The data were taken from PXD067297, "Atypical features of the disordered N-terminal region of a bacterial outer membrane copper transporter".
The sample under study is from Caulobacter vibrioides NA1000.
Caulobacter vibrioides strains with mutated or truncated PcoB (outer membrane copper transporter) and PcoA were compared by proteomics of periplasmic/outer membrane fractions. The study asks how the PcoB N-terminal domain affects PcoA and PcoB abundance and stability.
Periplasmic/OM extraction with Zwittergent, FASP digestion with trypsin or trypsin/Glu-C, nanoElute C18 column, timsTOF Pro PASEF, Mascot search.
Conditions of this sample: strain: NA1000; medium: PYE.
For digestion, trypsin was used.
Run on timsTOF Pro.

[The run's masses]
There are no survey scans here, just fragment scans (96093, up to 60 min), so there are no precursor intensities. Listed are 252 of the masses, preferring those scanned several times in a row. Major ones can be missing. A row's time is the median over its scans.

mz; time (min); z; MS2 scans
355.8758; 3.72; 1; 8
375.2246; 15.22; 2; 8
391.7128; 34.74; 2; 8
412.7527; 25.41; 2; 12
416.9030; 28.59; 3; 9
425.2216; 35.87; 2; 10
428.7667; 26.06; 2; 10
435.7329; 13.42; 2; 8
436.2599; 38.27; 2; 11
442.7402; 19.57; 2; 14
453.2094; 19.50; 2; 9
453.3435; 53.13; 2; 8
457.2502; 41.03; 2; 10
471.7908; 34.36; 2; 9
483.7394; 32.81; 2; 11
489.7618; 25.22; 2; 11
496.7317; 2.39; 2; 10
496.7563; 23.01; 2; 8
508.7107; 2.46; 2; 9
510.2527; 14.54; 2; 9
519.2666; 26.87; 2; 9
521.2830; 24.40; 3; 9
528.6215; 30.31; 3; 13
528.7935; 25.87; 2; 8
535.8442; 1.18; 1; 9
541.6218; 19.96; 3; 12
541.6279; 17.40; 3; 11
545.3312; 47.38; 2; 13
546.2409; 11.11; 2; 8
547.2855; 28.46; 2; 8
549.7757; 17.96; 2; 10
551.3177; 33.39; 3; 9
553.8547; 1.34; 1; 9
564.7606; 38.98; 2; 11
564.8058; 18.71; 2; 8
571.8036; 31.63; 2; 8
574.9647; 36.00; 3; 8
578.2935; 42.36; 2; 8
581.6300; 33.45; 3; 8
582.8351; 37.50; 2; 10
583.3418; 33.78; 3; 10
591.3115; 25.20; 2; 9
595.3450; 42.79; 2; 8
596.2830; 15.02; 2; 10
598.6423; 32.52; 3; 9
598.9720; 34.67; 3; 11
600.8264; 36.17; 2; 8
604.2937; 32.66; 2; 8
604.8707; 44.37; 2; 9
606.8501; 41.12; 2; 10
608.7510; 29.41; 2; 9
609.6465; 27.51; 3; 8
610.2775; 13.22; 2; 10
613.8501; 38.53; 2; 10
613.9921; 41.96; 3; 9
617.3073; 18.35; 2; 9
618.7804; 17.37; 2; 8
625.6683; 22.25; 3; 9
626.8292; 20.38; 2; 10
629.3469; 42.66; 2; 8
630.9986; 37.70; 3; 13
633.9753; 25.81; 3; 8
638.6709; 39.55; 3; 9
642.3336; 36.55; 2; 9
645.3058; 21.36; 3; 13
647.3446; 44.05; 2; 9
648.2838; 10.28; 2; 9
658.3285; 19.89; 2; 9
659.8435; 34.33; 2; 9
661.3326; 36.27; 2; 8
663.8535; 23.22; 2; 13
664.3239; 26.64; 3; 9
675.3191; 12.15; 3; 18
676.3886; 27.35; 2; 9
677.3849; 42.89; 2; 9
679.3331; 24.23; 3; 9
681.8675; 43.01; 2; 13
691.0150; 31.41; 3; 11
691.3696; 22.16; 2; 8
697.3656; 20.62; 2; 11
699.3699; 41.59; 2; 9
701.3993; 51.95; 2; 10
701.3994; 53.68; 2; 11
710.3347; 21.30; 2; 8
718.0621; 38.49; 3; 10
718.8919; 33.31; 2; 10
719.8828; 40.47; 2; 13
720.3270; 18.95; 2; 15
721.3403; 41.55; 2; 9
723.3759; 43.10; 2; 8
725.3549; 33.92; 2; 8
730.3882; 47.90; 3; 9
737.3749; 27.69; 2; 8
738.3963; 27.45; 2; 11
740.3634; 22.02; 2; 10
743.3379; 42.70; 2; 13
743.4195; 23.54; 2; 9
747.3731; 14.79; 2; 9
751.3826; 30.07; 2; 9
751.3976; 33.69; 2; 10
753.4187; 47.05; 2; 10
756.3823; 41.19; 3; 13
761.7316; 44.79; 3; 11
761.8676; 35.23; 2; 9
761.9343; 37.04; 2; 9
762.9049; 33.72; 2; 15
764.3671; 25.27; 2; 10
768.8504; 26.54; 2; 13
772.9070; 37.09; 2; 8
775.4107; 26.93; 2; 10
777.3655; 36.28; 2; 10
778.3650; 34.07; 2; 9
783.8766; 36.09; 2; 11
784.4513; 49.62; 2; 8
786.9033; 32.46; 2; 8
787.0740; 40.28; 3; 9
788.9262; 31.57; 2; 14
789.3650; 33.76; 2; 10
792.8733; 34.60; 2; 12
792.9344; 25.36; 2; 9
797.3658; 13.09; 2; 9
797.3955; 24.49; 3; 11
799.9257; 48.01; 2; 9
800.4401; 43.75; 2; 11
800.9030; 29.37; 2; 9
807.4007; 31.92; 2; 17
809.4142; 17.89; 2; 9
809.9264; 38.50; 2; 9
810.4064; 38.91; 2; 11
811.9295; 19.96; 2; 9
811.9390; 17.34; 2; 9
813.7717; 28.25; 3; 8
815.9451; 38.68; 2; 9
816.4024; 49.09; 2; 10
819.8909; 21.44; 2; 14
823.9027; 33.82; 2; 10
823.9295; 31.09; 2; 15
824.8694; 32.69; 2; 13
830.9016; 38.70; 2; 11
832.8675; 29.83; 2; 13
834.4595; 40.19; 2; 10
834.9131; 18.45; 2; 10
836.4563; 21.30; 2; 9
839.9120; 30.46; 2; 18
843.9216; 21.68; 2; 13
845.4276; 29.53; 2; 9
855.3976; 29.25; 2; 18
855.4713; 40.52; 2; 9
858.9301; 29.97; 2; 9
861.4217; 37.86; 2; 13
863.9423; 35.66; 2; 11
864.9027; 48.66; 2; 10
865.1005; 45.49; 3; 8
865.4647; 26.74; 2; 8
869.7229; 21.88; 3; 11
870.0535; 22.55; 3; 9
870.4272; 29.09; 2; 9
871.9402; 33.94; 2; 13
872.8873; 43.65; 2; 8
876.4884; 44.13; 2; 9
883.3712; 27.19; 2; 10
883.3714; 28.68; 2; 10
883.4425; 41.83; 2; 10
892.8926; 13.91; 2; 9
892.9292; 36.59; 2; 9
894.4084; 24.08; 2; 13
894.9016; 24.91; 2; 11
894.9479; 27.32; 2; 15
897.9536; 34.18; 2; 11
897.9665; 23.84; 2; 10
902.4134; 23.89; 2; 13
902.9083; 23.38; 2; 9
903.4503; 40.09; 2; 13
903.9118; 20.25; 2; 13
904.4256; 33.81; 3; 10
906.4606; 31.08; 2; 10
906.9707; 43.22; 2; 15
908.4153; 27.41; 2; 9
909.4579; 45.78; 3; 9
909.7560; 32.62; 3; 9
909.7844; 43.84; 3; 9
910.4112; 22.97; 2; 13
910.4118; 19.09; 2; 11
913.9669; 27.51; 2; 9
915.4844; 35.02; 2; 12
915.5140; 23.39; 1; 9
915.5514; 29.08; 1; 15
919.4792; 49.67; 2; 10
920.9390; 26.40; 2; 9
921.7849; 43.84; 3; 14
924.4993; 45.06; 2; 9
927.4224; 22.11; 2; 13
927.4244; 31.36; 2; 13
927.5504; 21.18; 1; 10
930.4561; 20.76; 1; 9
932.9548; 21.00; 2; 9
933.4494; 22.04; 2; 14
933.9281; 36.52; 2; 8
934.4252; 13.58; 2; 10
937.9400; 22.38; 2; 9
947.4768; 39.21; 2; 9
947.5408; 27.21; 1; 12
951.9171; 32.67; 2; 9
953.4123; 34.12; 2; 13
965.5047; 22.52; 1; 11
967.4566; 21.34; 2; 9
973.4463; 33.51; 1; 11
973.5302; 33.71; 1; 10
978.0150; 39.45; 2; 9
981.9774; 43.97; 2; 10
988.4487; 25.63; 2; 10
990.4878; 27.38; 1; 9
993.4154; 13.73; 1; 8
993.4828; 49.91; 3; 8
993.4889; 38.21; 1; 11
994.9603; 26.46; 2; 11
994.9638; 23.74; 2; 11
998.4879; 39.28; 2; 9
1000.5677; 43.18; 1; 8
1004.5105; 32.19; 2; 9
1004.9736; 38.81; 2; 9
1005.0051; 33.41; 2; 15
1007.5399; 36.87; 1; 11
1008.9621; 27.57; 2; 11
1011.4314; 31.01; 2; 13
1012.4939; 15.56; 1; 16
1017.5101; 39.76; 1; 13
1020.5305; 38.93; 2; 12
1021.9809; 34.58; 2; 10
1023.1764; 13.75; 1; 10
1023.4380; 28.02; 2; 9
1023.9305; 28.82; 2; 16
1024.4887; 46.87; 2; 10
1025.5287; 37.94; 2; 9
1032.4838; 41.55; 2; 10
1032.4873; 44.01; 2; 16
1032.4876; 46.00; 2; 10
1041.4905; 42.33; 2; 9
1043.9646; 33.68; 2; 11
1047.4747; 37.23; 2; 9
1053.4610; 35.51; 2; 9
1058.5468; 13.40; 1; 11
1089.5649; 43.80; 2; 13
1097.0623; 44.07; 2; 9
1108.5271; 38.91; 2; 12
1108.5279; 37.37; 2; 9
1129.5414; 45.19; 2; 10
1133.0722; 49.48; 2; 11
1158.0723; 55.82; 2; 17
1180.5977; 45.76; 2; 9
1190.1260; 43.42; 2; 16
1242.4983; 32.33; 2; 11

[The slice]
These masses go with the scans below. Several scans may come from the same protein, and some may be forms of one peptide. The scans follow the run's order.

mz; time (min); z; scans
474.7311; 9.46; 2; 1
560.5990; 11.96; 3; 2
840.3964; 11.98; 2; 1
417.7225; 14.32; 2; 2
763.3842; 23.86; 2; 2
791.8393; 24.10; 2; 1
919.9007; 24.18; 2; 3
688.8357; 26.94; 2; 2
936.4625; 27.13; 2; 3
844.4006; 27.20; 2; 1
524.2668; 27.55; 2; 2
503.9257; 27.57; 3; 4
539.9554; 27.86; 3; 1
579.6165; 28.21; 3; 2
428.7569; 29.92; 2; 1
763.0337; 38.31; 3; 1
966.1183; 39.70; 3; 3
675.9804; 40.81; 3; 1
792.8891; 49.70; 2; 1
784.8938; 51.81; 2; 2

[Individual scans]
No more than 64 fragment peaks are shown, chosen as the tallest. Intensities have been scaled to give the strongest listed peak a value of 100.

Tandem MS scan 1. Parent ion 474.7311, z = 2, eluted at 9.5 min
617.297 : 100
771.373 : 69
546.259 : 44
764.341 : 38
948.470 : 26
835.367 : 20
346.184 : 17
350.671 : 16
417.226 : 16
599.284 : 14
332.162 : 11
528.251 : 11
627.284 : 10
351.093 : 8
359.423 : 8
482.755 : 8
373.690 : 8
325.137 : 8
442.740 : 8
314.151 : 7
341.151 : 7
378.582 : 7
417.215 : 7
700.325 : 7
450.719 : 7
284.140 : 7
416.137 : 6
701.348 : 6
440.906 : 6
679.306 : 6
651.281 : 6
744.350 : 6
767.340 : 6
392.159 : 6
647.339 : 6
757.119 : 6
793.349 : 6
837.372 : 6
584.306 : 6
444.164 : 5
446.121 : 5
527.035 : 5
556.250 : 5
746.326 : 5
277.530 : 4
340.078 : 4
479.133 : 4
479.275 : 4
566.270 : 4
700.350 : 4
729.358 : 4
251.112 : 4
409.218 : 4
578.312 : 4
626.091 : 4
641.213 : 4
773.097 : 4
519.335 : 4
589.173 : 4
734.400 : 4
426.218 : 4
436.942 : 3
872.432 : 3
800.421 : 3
Candidate peptides:
  LAM(ox)AEAGNR (99%)
Protein: 3-oxoacyl-[acyl-carrier-protein] synthase 1 (CCNA_03835, A0A0H3CCM3)
Explained peaks:
314.151	b3-H2O
332.162	b3
346.184	y3
417.226	y4
528.251	y5-H2O
546.259	y5
599.284	y6-H2O
617.297	y6
746.326	y7-H2O
764.341	y7
771.373	y8-CH4SO
835.367	y8

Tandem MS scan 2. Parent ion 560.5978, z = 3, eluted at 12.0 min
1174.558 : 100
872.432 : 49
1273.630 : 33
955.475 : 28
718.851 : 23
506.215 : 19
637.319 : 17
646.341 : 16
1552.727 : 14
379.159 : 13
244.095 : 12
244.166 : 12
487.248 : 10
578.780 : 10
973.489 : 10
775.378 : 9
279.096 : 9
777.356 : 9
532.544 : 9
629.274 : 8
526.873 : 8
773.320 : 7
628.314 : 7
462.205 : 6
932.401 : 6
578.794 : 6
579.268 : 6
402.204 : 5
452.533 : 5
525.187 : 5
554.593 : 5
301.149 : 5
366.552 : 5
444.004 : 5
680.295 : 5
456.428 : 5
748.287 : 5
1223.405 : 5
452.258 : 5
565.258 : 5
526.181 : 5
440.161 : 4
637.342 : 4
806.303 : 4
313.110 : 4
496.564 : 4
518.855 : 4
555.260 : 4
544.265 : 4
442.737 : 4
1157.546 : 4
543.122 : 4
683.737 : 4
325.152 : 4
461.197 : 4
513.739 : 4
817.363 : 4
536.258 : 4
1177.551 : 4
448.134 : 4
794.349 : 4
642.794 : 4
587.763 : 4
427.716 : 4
Candidate peptides:
  GADYVSNTPEGHAHPK (99%)
Protein: SpsF-related cytidylyltransferase (CCNA_02946, A0A0H3CBW8)
Explained peaks:
244.095	b3
244.166	y2
279.096	int(DY)
301.149	int(VSN)
427.716	y8-H2O++
452.258	y4
487.248	y9++
506.215	b5
544.265	y10++
554.593	p-H2O+++
578.780	y11-H2O++
579.268	y11-NH3++
628.314	y12-H2O++
629.274	int(PEGHAH)
637.319	y12++
646.341	y6
718.851	y13++
775.378	y7
872.432	y8
955.475	y9-H2O
973.489	y9
1157.546	y11-NH3
1174.558	y11
1273.630	y12

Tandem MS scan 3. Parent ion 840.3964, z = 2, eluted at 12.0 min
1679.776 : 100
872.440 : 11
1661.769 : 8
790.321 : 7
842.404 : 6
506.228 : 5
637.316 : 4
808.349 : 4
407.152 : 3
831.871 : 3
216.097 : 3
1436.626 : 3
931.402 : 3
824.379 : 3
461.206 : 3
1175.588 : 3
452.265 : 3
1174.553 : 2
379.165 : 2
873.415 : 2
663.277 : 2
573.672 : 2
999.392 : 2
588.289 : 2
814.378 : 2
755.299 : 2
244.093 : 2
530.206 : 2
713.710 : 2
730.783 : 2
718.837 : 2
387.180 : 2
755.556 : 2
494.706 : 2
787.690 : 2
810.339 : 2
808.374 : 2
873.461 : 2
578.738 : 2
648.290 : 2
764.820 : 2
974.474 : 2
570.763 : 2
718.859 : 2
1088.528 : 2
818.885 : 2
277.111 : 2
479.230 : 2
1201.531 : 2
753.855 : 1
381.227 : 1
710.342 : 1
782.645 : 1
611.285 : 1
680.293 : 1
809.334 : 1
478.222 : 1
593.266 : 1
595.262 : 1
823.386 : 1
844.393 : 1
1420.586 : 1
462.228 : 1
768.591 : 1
The same neutral mass as scan 2, at another charge and at about the same time. Shared peaks include that scan's b3, b5, y4, y8, y11, y12++ and y13++.
Candidate peptides:
  GADYVSNTPEGHAHPK (99%)
Protein: SpsF-related cytidylyltransferase (CCNA_02946, A0A0H3CBW8)
Explained peaks:
216.097	a3
244.093	b3
379.165	a4
381.227	y3
407.152	b4
452.265	y4
506.228	b5
593.266	b6
637.316	y12++
710.342	y13-NH3++
718.859	y13++
808.349	b8
831.871	p-NH3++
872.440	y8
1174.553	y11
1436.626	b14
1679.776	p

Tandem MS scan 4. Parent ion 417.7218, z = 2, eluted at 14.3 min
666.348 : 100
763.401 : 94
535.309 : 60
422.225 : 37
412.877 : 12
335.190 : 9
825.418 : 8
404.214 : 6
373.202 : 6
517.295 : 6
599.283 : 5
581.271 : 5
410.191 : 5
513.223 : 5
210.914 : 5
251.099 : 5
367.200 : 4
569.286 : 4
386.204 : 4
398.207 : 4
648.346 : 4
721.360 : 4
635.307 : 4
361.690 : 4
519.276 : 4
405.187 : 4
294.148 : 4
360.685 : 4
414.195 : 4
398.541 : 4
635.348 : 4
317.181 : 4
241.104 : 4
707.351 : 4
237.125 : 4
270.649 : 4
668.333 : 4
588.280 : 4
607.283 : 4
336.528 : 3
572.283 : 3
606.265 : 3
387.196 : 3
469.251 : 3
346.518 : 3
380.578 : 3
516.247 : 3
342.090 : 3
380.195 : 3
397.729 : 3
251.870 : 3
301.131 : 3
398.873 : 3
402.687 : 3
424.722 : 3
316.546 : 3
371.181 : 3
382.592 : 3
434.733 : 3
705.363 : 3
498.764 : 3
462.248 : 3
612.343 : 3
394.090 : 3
Candidate peptides:
  APMISSTK (99%)
Protein: 3-oxoacyl-[acyl-carrier-protein] synthase 1 (CCNA_03835, A0A0H3CCM3)
Explained peaks:
317.181	y3-H2O
335.190	y3
373.202	y7-H2O++
404.214	y4-H2O
422.225	y4
516.247	int(PMISS)
517.295	y5-H2O
535.309	y5
648.346	y6-H2O
666.348	y6
763.401	y7

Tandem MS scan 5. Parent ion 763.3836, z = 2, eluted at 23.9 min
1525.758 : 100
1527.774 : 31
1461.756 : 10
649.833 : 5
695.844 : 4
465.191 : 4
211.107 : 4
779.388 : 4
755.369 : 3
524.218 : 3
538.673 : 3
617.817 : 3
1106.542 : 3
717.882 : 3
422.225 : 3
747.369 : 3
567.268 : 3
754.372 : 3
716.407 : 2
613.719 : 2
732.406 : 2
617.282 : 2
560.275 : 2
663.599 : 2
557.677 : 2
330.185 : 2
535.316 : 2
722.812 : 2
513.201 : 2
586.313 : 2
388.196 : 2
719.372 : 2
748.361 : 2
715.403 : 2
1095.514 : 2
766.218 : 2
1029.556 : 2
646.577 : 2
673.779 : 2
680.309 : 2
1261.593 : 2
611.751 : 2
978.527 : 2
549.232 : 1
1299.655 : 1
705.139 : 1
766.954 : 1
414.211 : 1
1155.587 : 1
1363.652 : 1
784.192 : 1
Candidate peptides:
  EVFGDKAPM(ox)ISSTK (90%)
Protein: 3-oxoacyl-[acyl-carrier-protein] synthase 1 (CCNA_03835, A0A0H3CCM3)
Explained peaks:
211.107	b2-H2O
422.225	y4
535.316	y5
567.268	y11-NH3++
715.403	y7-CH4SO
719.372	a7
747.369	b7
754.372	p-H2O++
779.388	y7
978.527	y9
1029.556	y10-CH4SO
1261.593	b12-NH3
1525.758	p

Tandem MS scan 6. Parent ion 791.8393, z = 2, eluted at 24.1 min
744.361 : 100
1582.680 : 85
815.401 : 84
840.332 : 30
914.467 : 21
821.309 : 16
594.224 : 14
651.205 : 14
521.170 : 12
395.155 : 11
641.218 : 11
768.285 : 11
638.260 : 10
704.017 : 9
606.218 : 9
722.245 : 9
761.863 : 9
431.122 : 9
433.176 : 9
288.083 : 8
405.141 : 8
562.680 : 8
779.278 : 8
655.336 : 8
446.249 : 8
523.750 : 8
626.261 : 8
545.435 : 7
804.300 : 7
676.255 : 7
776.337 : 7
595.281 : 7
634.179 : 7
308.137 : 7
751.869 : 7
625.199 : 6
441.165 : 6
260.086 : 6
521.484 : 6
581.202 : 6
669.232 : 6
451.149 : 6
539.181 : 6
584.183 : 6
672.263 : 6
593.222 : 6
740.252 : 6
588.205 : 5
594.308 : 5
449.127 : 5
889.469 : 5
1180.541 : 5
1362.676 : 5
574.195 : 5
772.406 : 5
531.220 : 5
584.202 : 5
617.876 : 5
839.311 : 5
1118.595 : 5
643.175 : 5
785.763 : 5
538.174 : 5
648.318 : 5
Candidate peptides:
  SDGYDMVAPSGEGAAR (90%)
Protein: 3-oxoacyl-[acyl-carrier-protein] synthase 1 (CCNA_03835, A0A0H3CCM3)
Explained peaks:
260.086	b3
405.141	b4-H2O
538.174	b5
651.205	b6-H2O
744.361	y8
768.285	b7
815.401	y9
821.309	b8-H2O
839.311	b8
914.467	y10
1582.680	p

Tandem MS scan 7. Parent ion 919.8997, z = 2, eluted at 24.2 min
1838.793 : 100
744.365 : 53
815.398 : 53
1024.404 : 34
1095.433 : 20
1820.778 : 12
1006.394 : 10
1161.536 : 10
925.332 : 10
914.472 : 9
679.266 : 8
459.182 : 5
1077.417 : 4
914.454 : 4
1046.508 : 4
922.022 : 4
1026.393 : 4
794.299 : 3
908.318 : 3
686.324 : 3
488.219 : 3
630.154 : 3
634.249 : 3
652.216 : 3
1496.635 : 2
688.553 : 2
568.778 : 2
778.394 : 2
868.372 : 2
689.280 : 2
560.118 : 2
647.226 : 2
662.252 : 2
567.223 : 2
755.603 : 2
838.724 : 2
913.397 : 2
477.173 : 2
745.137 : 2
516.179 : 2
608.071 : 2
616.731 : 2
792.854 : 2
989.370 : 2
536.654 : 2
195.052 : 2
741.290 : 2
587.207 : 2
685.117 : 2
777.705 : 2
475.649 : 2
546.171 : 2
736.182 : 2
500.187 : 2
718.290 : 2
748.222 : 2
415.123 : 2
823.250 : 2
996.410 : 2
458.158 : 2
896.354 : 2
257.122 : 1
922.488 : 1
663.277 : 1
Against scan 6, this peptide measures about 256.12 Da heavier. Recurring here: that scan's y8, y9 and y10. Moved by the same mass: scan 6's b5 to 794.299 (b8 here), b7 to 1024.404 (b10 here), b8 to 1095.433 (b11 here).
Candidate peptides:
  AANSDGYDMVAPSGEGAAR (90%)
Protein: 3-oxoacyl-[acyl-carrier-protein] synthase 1 (CCNA_03835, A0A0H3CCM3)
Explained peaks:
257.122	b3
459.182	b5
662.252	b7-NH3
679.266	b7
744.365	y8
794.299	b8
815.398	y9
908.318	b9-NH3
914.472	y10
925.332	b9
996.410	a10
1006.394	b10-H2O
1024.404	b10
1077.417	b11-H2O
1095.433	b11
1838.793	p

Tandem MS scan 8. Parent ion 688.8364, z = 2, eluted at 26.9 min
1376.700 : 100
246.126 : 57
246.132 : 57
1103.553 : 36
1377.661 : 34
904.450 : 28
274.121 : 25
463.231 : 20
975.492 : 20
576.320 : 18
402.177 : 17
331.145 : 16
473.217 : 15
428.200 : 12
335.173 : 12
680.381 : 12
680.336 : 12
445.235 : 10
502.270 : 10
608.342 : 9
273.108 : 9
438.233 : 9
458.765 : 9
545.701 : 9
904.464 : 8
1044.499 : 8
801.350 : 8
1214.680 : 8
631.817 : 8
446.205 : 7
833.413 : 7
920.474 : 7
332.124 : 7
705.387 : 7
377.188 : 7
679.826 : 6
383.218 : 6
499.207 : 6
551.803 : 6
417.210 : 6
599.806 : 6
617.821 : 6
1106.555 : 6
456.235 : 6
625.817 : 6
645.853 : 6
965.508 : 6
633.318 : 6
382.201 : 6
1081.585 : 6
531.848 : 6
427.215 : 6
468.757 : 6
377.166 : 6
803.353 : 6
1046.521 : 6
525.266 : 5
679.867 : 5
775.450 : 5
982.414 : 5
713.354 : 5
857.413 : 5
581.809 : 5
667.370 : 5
Candidate peptides:
  C(cam)IGAAAEQIQMGK (99%)
Protein: 3-oxoacyl-[acyl-carrier-protein] synthase 1 (CCNA_03835, A0A0H3CCM3)
Explained peaks:
246.126	a2
274.121	b2
331.145	b3
335.173	y3
402.177	b4
417.210	y7++
446.205	y4-NH3
463.231	y4
473.217	b5
576.320	y5
599.806	y12-H2O++
679.826	p-H2O++
801.350	b8
833.413	y7
904.450	y8
975.492	y9
1046.521	y10
1103.553	y11

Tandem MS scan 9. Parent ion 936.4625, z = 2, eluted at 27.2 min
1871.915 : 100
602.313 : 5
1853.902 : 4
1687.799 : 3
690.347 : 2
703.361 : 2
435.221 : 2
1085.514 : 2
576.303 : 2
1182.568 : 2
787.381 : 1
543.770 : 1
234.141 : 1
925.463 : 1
Candidate peptides:
  AIDYLNPHGTSTPVGDSK (90%)
Protein: 3-oxoacyl-[acyl-carrier-protein] synthase 1 (CCNA_03835, A0A0H3CCM3)
Explained peaks:
234.141	y2
576.303	b5
602.313	y6
690.347	b6
703.361	y7
1085.514	y11
1182.568	y12
1687.799	y16
1871.915	p

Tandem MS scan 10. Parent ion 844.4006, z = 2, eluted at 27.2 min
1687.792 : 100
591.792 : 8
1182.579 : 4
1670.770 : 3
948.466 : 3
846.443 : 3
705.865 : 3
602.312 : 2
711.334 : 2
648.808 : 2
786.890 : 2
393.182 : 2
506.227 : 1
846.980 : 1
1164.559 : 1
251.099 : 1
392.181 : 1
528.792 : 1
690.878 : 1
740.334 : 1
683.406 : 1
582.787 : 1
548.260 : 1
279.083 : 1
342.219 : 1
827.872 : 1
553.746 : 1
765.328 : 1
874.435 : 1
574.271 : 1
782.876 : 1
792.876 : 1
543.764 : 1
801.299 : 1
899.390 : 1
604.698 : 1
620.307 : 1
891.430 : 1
Compared with scan 9, this peptide measures about 184.12 Da lighter. Shared peaks include scan 9's y6 and y12. Shifted by that mass: that scan's b5 to 392.181 (b3 here), b6 to 506.227 (b4 here).
Candidate peptides:
  DYLNPHGTSTPVGDSK (90%)
Protein: 3-oxoacyl-[acyl-carrier-protein] synthase 1 (CCNA_03835, A0A0H3CCM3)
Explained peaks:
251.099	a2
392.181	b3
506.227	b4
582.787	y12-H2O++
591.792	y12++
602.312	y6
648.808	y13++
740.334	b6
786.890	y15++
891.430	y9
948.466	y10
1164.559	y12-H2O
1182.579	y12
1687.792	p

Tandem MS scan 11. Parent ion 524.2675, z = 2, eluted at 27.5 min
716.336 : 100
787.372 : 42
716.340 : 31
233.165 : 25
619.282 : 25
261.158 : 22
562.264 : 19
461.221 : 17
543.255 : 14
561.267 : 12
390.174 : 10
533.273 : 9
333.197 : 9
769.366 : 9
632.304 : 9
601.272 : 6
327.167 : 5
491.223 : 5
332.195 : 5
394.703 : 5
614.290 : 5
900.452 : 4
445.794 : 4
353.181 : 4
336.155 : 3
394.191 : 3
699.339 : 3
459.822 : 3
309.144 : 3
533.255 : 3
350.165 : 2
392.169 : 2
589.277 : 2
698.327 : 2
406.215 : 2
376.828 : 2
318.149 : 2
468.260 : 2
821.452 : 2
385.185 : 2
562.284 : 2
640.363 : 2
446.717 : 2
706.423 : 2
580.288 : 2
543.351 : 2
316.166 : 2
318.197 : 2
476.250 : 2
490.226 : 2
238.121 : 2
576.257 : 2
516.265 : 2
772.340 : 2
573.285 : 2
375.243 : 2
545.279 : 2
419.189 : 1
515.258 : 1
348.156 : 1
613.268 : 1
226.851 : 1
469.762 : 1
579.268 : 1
Candidate peptides:
  FLAPGTAYAH (99%)
Protein: 3-oxoacyl-[acyl-carrier-protein] synthase 1 (CCNA_03835, A0A0H3CCM3)
Explained peaks:
233.165	a2
261.158	b2
327.167	int(APGT)
332.195	b3
336.155	int(TAY)
385.185	y8-H2O++
390.174	y3
394.191	y8++
461.221	y4
468.260	b5-H2O
490.226	int(PGTAY)
515.258	p-H2O++
561.267	int(PGTAYA)
562.264	y5
601.272	y6-H2O
619.282	y6
698.327	y7-H2O
716.336	y7
769.366	y8-H2O
787.372	y8
900.452	y9

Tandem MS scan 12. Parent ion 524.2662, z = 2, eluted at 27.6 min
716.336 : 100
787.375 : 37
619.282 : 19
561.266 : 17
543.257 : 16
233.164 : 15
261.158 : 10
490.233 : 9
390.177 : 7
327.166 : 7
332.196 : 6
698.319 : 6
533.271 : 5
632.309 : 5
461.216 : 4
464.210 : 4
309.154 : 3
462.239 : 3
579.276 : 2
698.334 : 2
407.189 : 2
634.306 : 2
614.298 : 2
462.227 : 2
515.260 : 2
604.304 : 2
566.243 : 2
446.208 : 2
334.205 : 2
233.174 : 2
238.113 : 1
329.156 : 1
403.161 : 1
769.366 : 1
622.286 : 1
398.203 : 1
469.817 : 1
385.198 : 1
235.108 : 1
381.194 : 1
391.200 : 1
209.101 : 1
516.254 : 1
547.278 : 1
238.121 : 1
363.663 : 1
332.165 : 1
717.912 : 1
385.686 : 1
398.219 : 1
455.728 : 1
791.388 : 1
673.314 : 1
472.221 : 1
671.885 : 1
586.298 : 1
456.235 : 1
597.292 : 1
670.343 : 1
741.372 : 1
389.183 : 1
The same precursor as scan 11 and at about the same time. Recurring here: that scan's b2, b3, y3, y4, y6, y7 and y8.
Candidate peptides:
  FLAPGTAYAH (99%)
Protein: 3-oxoacyl-[acyl-carrier-protein] synthase 1 (CCNA_03835, A0A0H3CCM3)
Explained peaks:
209.101	y2-H2O
233.164	a2
235.108	int(AY)
261.158	b2
327.166	int(APGT)
332.196	b3
390.177	y3
407.189	int(TAYA)
461.216	y4
490.233	int(PGTAY)
515.260	p-H2O++
561.266	int(PGTAYA)
619.282	y6
698.319	y7-H2O
716.336	y7
769.366	y8-H2O
787.375	y8

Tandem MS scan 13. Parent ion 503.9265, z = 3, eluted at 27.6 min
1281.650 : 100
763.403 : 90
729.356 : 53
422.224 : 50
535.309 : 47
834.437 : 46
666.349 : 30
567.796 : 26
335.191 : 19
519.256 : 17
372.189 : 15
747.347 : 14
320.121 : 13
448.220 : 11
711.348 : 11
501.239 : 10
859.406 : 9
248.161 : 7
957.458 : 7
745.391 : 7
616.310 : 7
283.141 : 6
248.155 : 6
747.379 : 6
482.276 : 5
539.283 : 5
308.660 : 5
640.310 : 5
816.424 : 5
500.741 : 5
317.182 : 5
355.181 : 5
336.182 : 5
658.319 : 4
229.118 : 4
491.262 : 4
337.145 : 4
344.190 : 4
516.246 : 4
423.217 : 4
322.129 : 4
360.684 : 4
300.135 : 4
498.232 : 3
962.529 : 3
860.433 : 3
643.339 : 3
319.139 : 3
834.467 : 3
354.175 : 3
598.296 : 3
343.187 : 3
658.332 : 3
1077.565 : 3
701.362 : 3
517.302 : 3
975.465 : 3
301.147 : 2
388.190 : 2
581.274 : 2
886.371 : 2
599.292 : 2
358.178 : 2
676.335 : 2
Compared with scan 5, the neutral mass is about 15.99 Da lighter. The peaks in common include scan 5's b7, y4 and y5. Moved by the same mass: scan 5's y7 to 763.403, y9 to 962.529.
Candidate peptides:
  EVFGDKAPMISSTK (99%)
Protein: 3-oxoacyl-[acyl-carrier-protein] synthase 1 (CCNA_03835, A0A0H3CCM3)
Explained peaks:
229.118	b2
248.161	y2
300.135	int(APM)
317.182	y3-H2O
320.121	int(FGD)
335.191	y3
358.178	b3-H2O
372.189	int(GDKA)
422.224	y4
448.220	int(FGDK)
516.246	int(PMISS)
517.302	y5-H2O
535.309	y5
539.283	y10++
567.796	y11++
658.319	b6-H2O
666.349	y6
676.335	b6
729.356	b7-H2O
745.391	y7-H2O
747.379	b7
763.403	y7
816.424	y8-H2O
834.437	y8
957.458	b9-H2O
962.529	y9
975.465	b9
1077.565	y10
1281.650	y12

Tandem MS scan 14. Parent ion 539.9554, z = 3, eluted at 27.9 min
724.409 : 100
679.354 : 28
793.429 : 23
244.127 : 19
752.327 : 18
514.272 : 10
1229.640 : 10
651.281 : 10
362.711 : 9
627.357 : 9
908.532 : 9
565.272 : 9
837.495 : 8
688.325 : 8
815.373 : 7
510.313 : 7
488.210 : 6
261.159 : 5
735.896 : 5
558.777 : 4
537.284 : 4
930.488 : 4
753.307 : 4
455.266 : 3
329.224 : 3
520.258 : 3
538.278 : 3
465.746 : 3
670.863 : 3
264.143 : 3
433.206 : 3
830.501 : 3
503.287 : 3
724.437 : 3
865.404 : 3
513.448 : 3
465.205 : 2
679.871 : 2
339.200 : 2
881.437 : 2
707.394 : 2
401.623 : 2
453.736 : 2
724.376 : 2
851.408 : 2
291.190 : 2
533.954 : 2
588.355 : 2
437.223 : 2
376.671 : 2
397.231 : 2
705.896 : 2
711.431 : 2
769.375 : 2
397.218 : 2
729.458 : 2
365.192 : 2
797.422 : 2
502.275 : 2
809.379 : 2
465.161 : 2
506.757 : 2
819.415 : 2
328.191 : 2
Candidate peptides:
  FIGALDAHPADHVVR (99%)
Protein: SpsF-related cytidylyltransferase (CCNA_02946, A0A0H3CBW8)
Explained peaks:
261.159	b2
397.218	y7++
465.746	y8++
510.313	y4
533.954	p-H2O+++
558.777	y10++
679.354	y13++
735.896	y14++
793.429	y7
930.488	y8
1229.640	y11
Likely also present: TAALPLGQPGR (2+), giving b3 244.127, y5 514.272, y6 627.357, y7 724.409, y8 837.495, y9 908.532

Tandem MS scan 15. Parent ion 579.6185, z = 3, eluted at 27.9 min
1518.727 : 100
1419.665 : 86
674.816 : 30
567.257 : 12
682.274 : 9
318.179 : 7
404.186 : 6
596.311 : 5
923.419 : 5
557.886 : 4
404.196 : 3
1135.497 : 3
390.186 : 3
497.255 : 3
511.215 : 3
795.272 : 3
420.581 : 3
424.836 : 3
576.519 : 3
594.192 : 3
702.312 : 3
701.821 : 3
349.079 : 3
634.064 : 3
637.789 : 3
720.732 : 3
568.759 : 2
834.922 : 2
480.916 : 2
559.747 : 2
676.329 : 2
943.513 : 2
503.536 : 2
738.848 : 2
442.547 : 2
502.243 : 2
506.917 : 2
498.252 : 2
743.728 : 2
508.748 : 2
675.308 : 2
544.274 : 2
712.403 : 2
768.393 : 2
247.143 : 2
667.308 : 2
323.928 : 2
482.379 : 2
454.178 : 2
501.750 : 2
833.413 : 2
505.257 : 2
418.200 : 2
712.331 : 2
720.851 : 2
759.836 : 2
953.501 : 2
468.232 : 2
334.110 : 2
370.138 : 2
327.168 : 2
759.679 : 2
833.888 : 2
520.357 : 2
Candidate peptides:
  AFVAGRPDLQDYGGDR (99%)
Protein: SpsF-related cytidylyltransferase (CCNA_02946, A0A0H3CBW8)
Explained peaks:
247.143	int(FV)
318.179	b3
404.186	y4
506.917	y14+++
511.215	y9-NH3++
559.747	y10-NH3++
567.257	y5
637.789	y11-NH3++
674.816	y12++
682.274	y6
701.821	y13-NH3++
833.413	y15++
923.419	y8
1135.497	y10
1419.665	y13
1518.727	y14

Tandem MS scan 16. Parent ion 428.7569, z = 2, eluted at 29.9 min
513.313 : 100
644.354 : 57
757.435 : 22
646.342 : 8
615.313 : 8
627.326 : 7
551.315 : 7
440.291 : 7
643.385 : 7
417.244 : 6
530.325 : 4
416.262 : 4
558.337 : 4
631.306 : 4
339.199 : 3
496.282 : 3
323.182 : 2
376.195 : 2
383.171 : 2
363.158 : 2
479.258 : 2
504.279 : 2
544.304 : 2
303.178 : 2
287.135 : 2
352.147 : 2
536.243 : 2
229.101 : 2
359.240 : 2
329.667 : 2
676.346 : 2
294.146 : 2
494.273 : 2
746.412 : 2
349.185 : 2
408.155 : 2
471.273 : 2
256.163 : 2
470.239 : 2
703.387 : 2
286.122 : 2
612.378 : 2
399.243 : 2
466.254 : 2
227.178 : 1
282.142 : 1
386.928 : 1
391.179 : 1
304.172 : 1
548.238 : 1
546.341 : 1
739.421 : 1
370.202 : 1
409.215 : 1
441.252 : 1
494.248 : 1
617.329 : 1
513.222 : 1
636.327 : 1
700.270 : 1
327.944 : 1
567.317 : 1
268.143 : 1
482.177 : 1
Candidate peptides:
  VLMPLQR (65%)
  VLMPIQR (35%)
The sequence fits with Ile and with Leu.
Protein: SpsF-related cytidylyltransferase (CCNA_02946, A0A0H3CBW8)
Explained peaks for the first candidate:
229.101	int(MP)
303.178	y2
416.262	y3
441.252	b4
470.239	int(MPLQ)
496.282	y4-NH3
513.313	y4
627.326	y5-NH3
644.354	y5
757.435	y6

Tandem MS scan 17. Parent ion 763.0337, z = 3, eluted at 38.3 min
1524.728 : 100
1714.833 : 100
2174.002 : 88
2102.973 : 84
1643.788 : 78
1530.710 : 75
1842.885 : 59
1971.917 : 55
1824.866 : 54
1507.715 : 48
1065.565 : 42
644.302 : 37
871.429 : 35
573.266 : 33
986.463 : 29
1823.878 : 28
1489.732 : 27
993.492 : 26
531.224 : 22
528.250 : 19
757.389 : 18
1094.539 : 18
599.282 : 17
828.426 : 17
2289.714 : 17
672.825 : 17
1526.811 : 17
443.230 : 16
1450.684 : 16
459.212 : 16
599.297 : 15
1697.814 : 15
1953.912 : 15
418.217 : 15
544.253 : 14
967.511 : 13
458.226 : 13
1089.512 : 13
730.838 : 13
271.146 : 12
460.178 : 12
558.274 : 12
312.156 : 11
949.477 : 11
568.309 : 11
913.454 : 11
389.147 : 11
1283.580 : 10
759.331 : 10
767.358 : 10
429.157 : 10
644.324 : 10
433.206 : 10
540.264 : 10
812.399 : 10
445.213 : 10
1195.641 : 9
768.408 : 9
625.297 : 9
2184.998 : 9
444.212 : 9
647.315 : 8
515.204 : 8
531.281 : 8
Candidate peptides:
  IAMEQAIADSGLSETELSHER (50%)
  IAMEQAIADSGLSETEISHER (50%)
The sequence fits with Ile and with Leu.
Protein: 3-oxoacyl-[acyl-carrier-protein] synthase 1 (CCNA_03835, A0A0H3CCM3)
Explained peaks for the first candidate:
389.147	int(MEQ)
445.213	b4
528.250	y4
544.253	y9++
573.266	b5
644.302	b6
672.825	y12++
757.389	b7
828.426	b8
871.429	y7
986.463	y18++
1530.710	y14
1643.788	y15
1697.814	y16-NH3
1714.833	y16
1824.866	y17-H2O
1842.885	y17
1953.912	y18-H2O
1971.917	y18
2102.973	y19
2174.002	y20

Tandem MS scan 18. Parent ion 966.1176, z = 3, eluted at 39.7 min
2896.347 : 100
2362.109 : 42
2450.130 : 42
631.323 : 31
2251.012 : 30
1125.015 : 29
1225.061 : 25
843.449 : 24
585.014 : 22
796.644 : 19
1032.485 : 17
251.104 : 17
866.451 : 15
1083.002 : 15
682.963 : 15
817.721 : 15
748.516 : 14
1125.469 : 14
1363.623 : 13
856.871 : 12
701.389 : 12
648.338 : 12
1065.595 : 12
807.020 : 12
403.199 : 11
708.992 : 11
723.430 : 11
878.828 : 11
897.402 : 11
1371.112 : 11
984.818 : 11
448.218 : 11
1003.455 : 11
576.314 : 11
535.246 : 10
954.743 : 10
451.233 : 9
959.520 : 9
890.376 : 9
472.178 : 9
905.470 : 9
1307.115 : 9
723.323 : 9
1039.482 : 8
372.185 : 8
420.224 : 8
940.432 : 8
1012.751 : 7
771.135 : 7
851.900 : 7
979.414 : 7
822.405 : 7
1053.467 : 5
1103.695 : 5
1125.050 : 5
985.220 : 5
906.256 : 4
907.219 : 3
Candidate peptides:
  GINYSISSAC(cam)ATSAHC(cam)IGAAAEQIQMGK (90%)
Protein: 3-oxoacyl-[acyl-carrier-protein] synthase 1 (CCNA_03835, A0A0H3CCM3)
Explained peaks:
420.224	a4
448.218	b4
535.246	b5
576.314	y5
648.338	b6
822.405	b8
897.402	b17++
1032.485	b21++
1053.467	b10
1125.015	y22++
1225.061	y24++
1363.623	y26++
2362.109	y23
2896.347	p

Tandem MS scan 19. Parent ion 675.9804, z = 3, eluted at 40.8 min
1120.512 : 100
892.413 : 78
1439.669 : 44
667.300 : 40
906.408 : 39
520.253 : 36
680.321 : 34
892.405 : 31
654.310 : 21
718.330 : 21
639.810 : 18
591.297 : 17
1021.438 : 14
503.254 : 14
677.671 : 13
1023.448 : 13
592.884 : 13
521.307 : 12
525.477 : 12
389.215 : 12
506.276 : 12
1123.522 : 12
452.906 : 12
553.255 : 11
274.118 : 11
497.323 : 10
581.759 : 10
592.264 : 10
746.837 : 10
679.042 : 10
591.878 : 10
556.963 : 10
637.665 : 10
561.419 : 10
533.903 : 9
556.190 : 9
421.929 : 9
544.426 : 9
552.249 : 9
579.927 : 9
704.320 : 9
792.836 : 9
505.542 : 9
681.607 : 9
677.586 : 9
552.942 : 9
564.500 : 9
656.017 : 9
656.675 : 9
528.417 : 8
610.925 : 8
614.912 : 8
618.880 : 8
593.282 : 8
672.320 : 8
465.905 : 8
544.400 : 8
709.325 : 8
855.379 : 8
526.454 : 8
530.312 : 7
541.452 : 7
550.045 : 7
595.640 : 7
Candidate peptides:
  C(cam)QVHAAPQIDWEAMVDR (90%)
Protein: 3-oxoacyl-[acyl-carrier-protein] synthase 1 (CCNA_03835, A0A0H3CCM3)
Explained peaks:
389.215	y3
503.254	b9++
520.253	y4
552.249	b10-NH3++
591.297	y5
667.300	b6
680.321	y11++
709.325	b12-H2O++
718.330	b12++
892.413	b8
906.408	y7
1021.438	y8
1120.512	b10

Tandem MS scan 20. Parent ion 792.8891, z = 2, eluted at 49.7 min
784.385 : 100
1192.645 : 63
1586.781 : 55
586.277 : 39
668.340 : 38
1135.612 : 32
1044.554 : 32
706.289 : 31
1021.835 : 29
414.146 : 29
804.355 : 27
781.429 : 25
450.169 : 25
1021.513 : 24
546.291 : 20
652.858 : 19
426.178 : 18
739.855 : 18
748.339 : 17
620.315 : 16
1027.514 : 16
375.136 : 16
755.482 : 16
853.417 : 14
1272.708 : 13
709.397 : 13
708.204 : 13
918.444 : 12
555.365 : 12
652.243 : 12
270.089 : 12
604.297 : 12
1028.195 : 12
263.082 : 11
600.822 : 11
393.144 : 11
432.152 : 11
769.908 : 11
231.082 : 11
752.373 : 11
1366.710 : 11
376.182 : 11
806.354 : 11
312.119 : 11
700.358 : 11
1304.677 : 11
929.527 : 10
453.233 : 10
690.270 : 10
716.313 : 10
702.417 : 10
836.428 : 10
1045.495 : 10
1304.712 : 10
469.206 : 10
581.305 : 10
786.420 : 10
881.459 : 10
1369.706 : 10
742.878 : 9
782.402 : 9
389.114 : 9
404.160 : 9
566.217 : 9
Candidate peptides:
  AM(ox)SSGPSAVLSTWFK (90%)
Protein: 3-oxoacyl-[acyl-carrier-protein] synthase 1 (CCNA_03835, A0A0H3CCM3)
Explained peaks:
375.136	b4-H2O
393.144	b4
432.152	b5-H2O
450.169	b5
581.305	y4
668.340	y5
781.429	y6
784.385	p-NH3++
804.355	b9
1135.612	y10
1192.645	y11
1366.710	y13

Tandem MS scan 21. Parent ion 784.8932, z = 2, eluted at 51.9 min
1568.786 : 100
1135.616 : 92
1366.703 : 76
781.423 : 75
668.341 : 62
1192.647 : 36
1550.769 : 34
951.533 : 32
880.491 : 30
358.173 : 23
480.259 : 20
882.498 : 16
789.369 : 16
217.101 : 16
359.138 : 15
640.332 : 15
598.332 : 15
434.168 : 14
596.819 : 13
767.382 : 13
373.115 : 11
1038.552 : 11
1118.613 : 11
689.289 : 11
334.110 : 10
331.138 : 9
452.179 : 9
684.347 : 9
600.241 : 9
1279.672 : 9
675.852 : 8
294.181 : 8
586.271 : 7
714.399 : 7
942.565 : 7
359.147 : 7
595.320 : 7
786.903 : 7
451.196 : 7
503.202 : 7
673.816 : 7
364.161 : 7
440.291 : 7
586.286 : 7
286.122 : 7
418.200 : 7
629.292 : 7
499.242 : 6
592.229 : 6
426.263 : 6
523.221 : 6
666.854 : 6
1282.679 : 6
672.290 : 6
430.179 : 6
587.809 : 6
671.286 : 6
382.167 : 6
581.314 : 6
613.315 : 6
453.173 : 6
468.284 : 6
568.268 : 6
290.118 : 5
Compared with scan 20, this peptide measures about 15.99 Da lighter. Shared peaks include scan 20's y4, y5, y6, y10, y11 and y13. Shifted by that mass: that scan's b5 to 434.168.
Candidate peptides:
  AMSSGPSAVLSTWFK (99%)
Protein: 3-oxoacyl-[acyl-carrier-protein] synthase 1 (CCNA_03835, A0A0H3CCM3)
Explained peaks:
290.118	b3
294.181	y2
359.138	b4-H2O
434.168	b5
468.284	int(PSAVL)
480.259	y3
581.314	y4
587.809	y11-H2O++
596.819	y11++
600.241	b7-H2O
640.332	y12++
668.341	y5
671.286	b8-H2O
689.289	b8
781.423	y6
880.491	y7
951.533	y8
1038.552	y9
1135.616	y10
1192.647	y11
1279.672	y12
1366.703	y13

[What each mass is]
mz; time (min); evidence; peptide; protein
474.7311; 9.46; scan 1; LAM(ox)AEAGNR; 3-oxoacyl-[acyl-carrier-protein] synthase 1 (A0A0H3CCM3)
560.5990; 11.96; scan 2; GADYVSNTPEGHAHPK; SpsF-related cytidylyltransferase (A0A0H3CBW8)
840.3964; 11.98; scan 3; GADYVSNTPEGHAHPK; SpsF-related cytidylyltransferase (A0A0H3CBW8)
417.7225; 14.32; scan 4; APMISSTK; 3-oxoacyl-[acyl-carrier-protein] synthase 1 (A0A0H3CCM3)
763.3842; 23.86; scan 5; EVFGDKAPM(ox)ISSTK; 3-oxoacyl-[acyl-carrier-protein] synthase 1 (A0A0H3CCM3)
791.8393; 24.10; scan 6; SDGYDMVAPSGEGAAR; 3-oxoacyl-[acyl-carrier-protein] synthase 1 (A0A0H3CCM3)
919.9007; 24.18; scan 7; AANSDGYDMVAPSGEGAAR; 3-oxoacyl-[acyl-carrier-protein] synthase 1 (A0A0H3CCM3)
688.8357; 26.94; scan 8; C(cam)IGAAAEQIQMGK; 3-oxoacyl-[acyl-carrier-protein] synthase 1 (A0A0H3CCM3)
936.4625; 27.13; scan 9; AIDYLNPHGTSTPVGDSK; 3-oxoacyl-[acyl-carrier-protein] synthase 1 (A0A0H3CCM3)
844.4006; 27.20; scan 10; DYLNPHGTSTPVGDSK; 3-oxoacyl-[acyl-carrier-protein] synthase 1 (A0A0H3CCM3)
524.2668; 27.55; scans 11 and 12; FLAPGTAYAH; 3-oxoacyl-[acyl-carrier-protein] synthase 1 (A0A0H3CCM3)
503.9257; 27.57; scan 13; EVFGDKAPMISSTK; 3-oxoacyl-[acyl-carrier-protein] synthase 1 (A0A0H3CCM3)
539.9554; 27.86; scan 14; FIGALDAHPADHVVR; SpsF-related cytidylyltransferase (A0A0H3CBW8)
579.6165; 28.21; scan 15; AFVAGRPDLQDYGGDR; SpsF-related cytidylyltransferase (A0A0H3CBW8)
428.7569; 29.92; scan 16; VLMPLQR (I or L uncertain); SpsF-related cytidylyltransferase (A0A0H3CBW8)
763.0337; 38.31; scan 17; IAMEQAIADSGLSETELSHER (I or L uncertain); 3-oxoacyl-[acyl-carrier-protein] synthase 1 (A0A0H3CCM3)
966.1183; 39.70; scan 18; GINYSISSAC(cam)ATSAHC(cam)IGAAAEQIQMGK; 3-oxoacyl-[acyl-carrier-protein] synthase 1 (A0A0H3CCM3)
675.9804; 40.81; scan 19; C(cam)QVHAAPQIDWEAMVDR; 3-oxoacyl-[acyl-carrier-protein] synthase 1 (A0A0H3CCM3)
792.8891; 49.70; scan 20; AM(ox)SSGPSAVLSTWFK; 3-oxoacyl-[acyl-carrier-protein] synthase 1 (A0A0H3CCM3)
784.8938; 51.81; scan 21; AMSSGPSAVLSTWFK; 3-oxoacyl-[acyl-carrier-protein] synthase 1 (A0A0H3CCM3)

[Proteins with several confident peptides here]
- Scans 1, 4, 5, 6, 7, 8, 9, 10, 11, 12, 13, 17, 18, 19, 20 and 21: 13 peptides of 3-oxoacyl-[acyl-carrier-protein] synthase 1 (CCNA_03835, A0A0H3CCM3). These scans cover residues 46-62, 67-97, 135-149, 152-179, 259-277, 281-307 and 314-327 of its 403 residues.
- Scans 2, 3, 14, 15 and 16: 4 peptides of SpsF-related cytidylyltransferase (CCNA_02946, A0A0H3CBW8). These scans cover residues 19-25, 81-95, 119-134 and 221-236 of its 238 residues.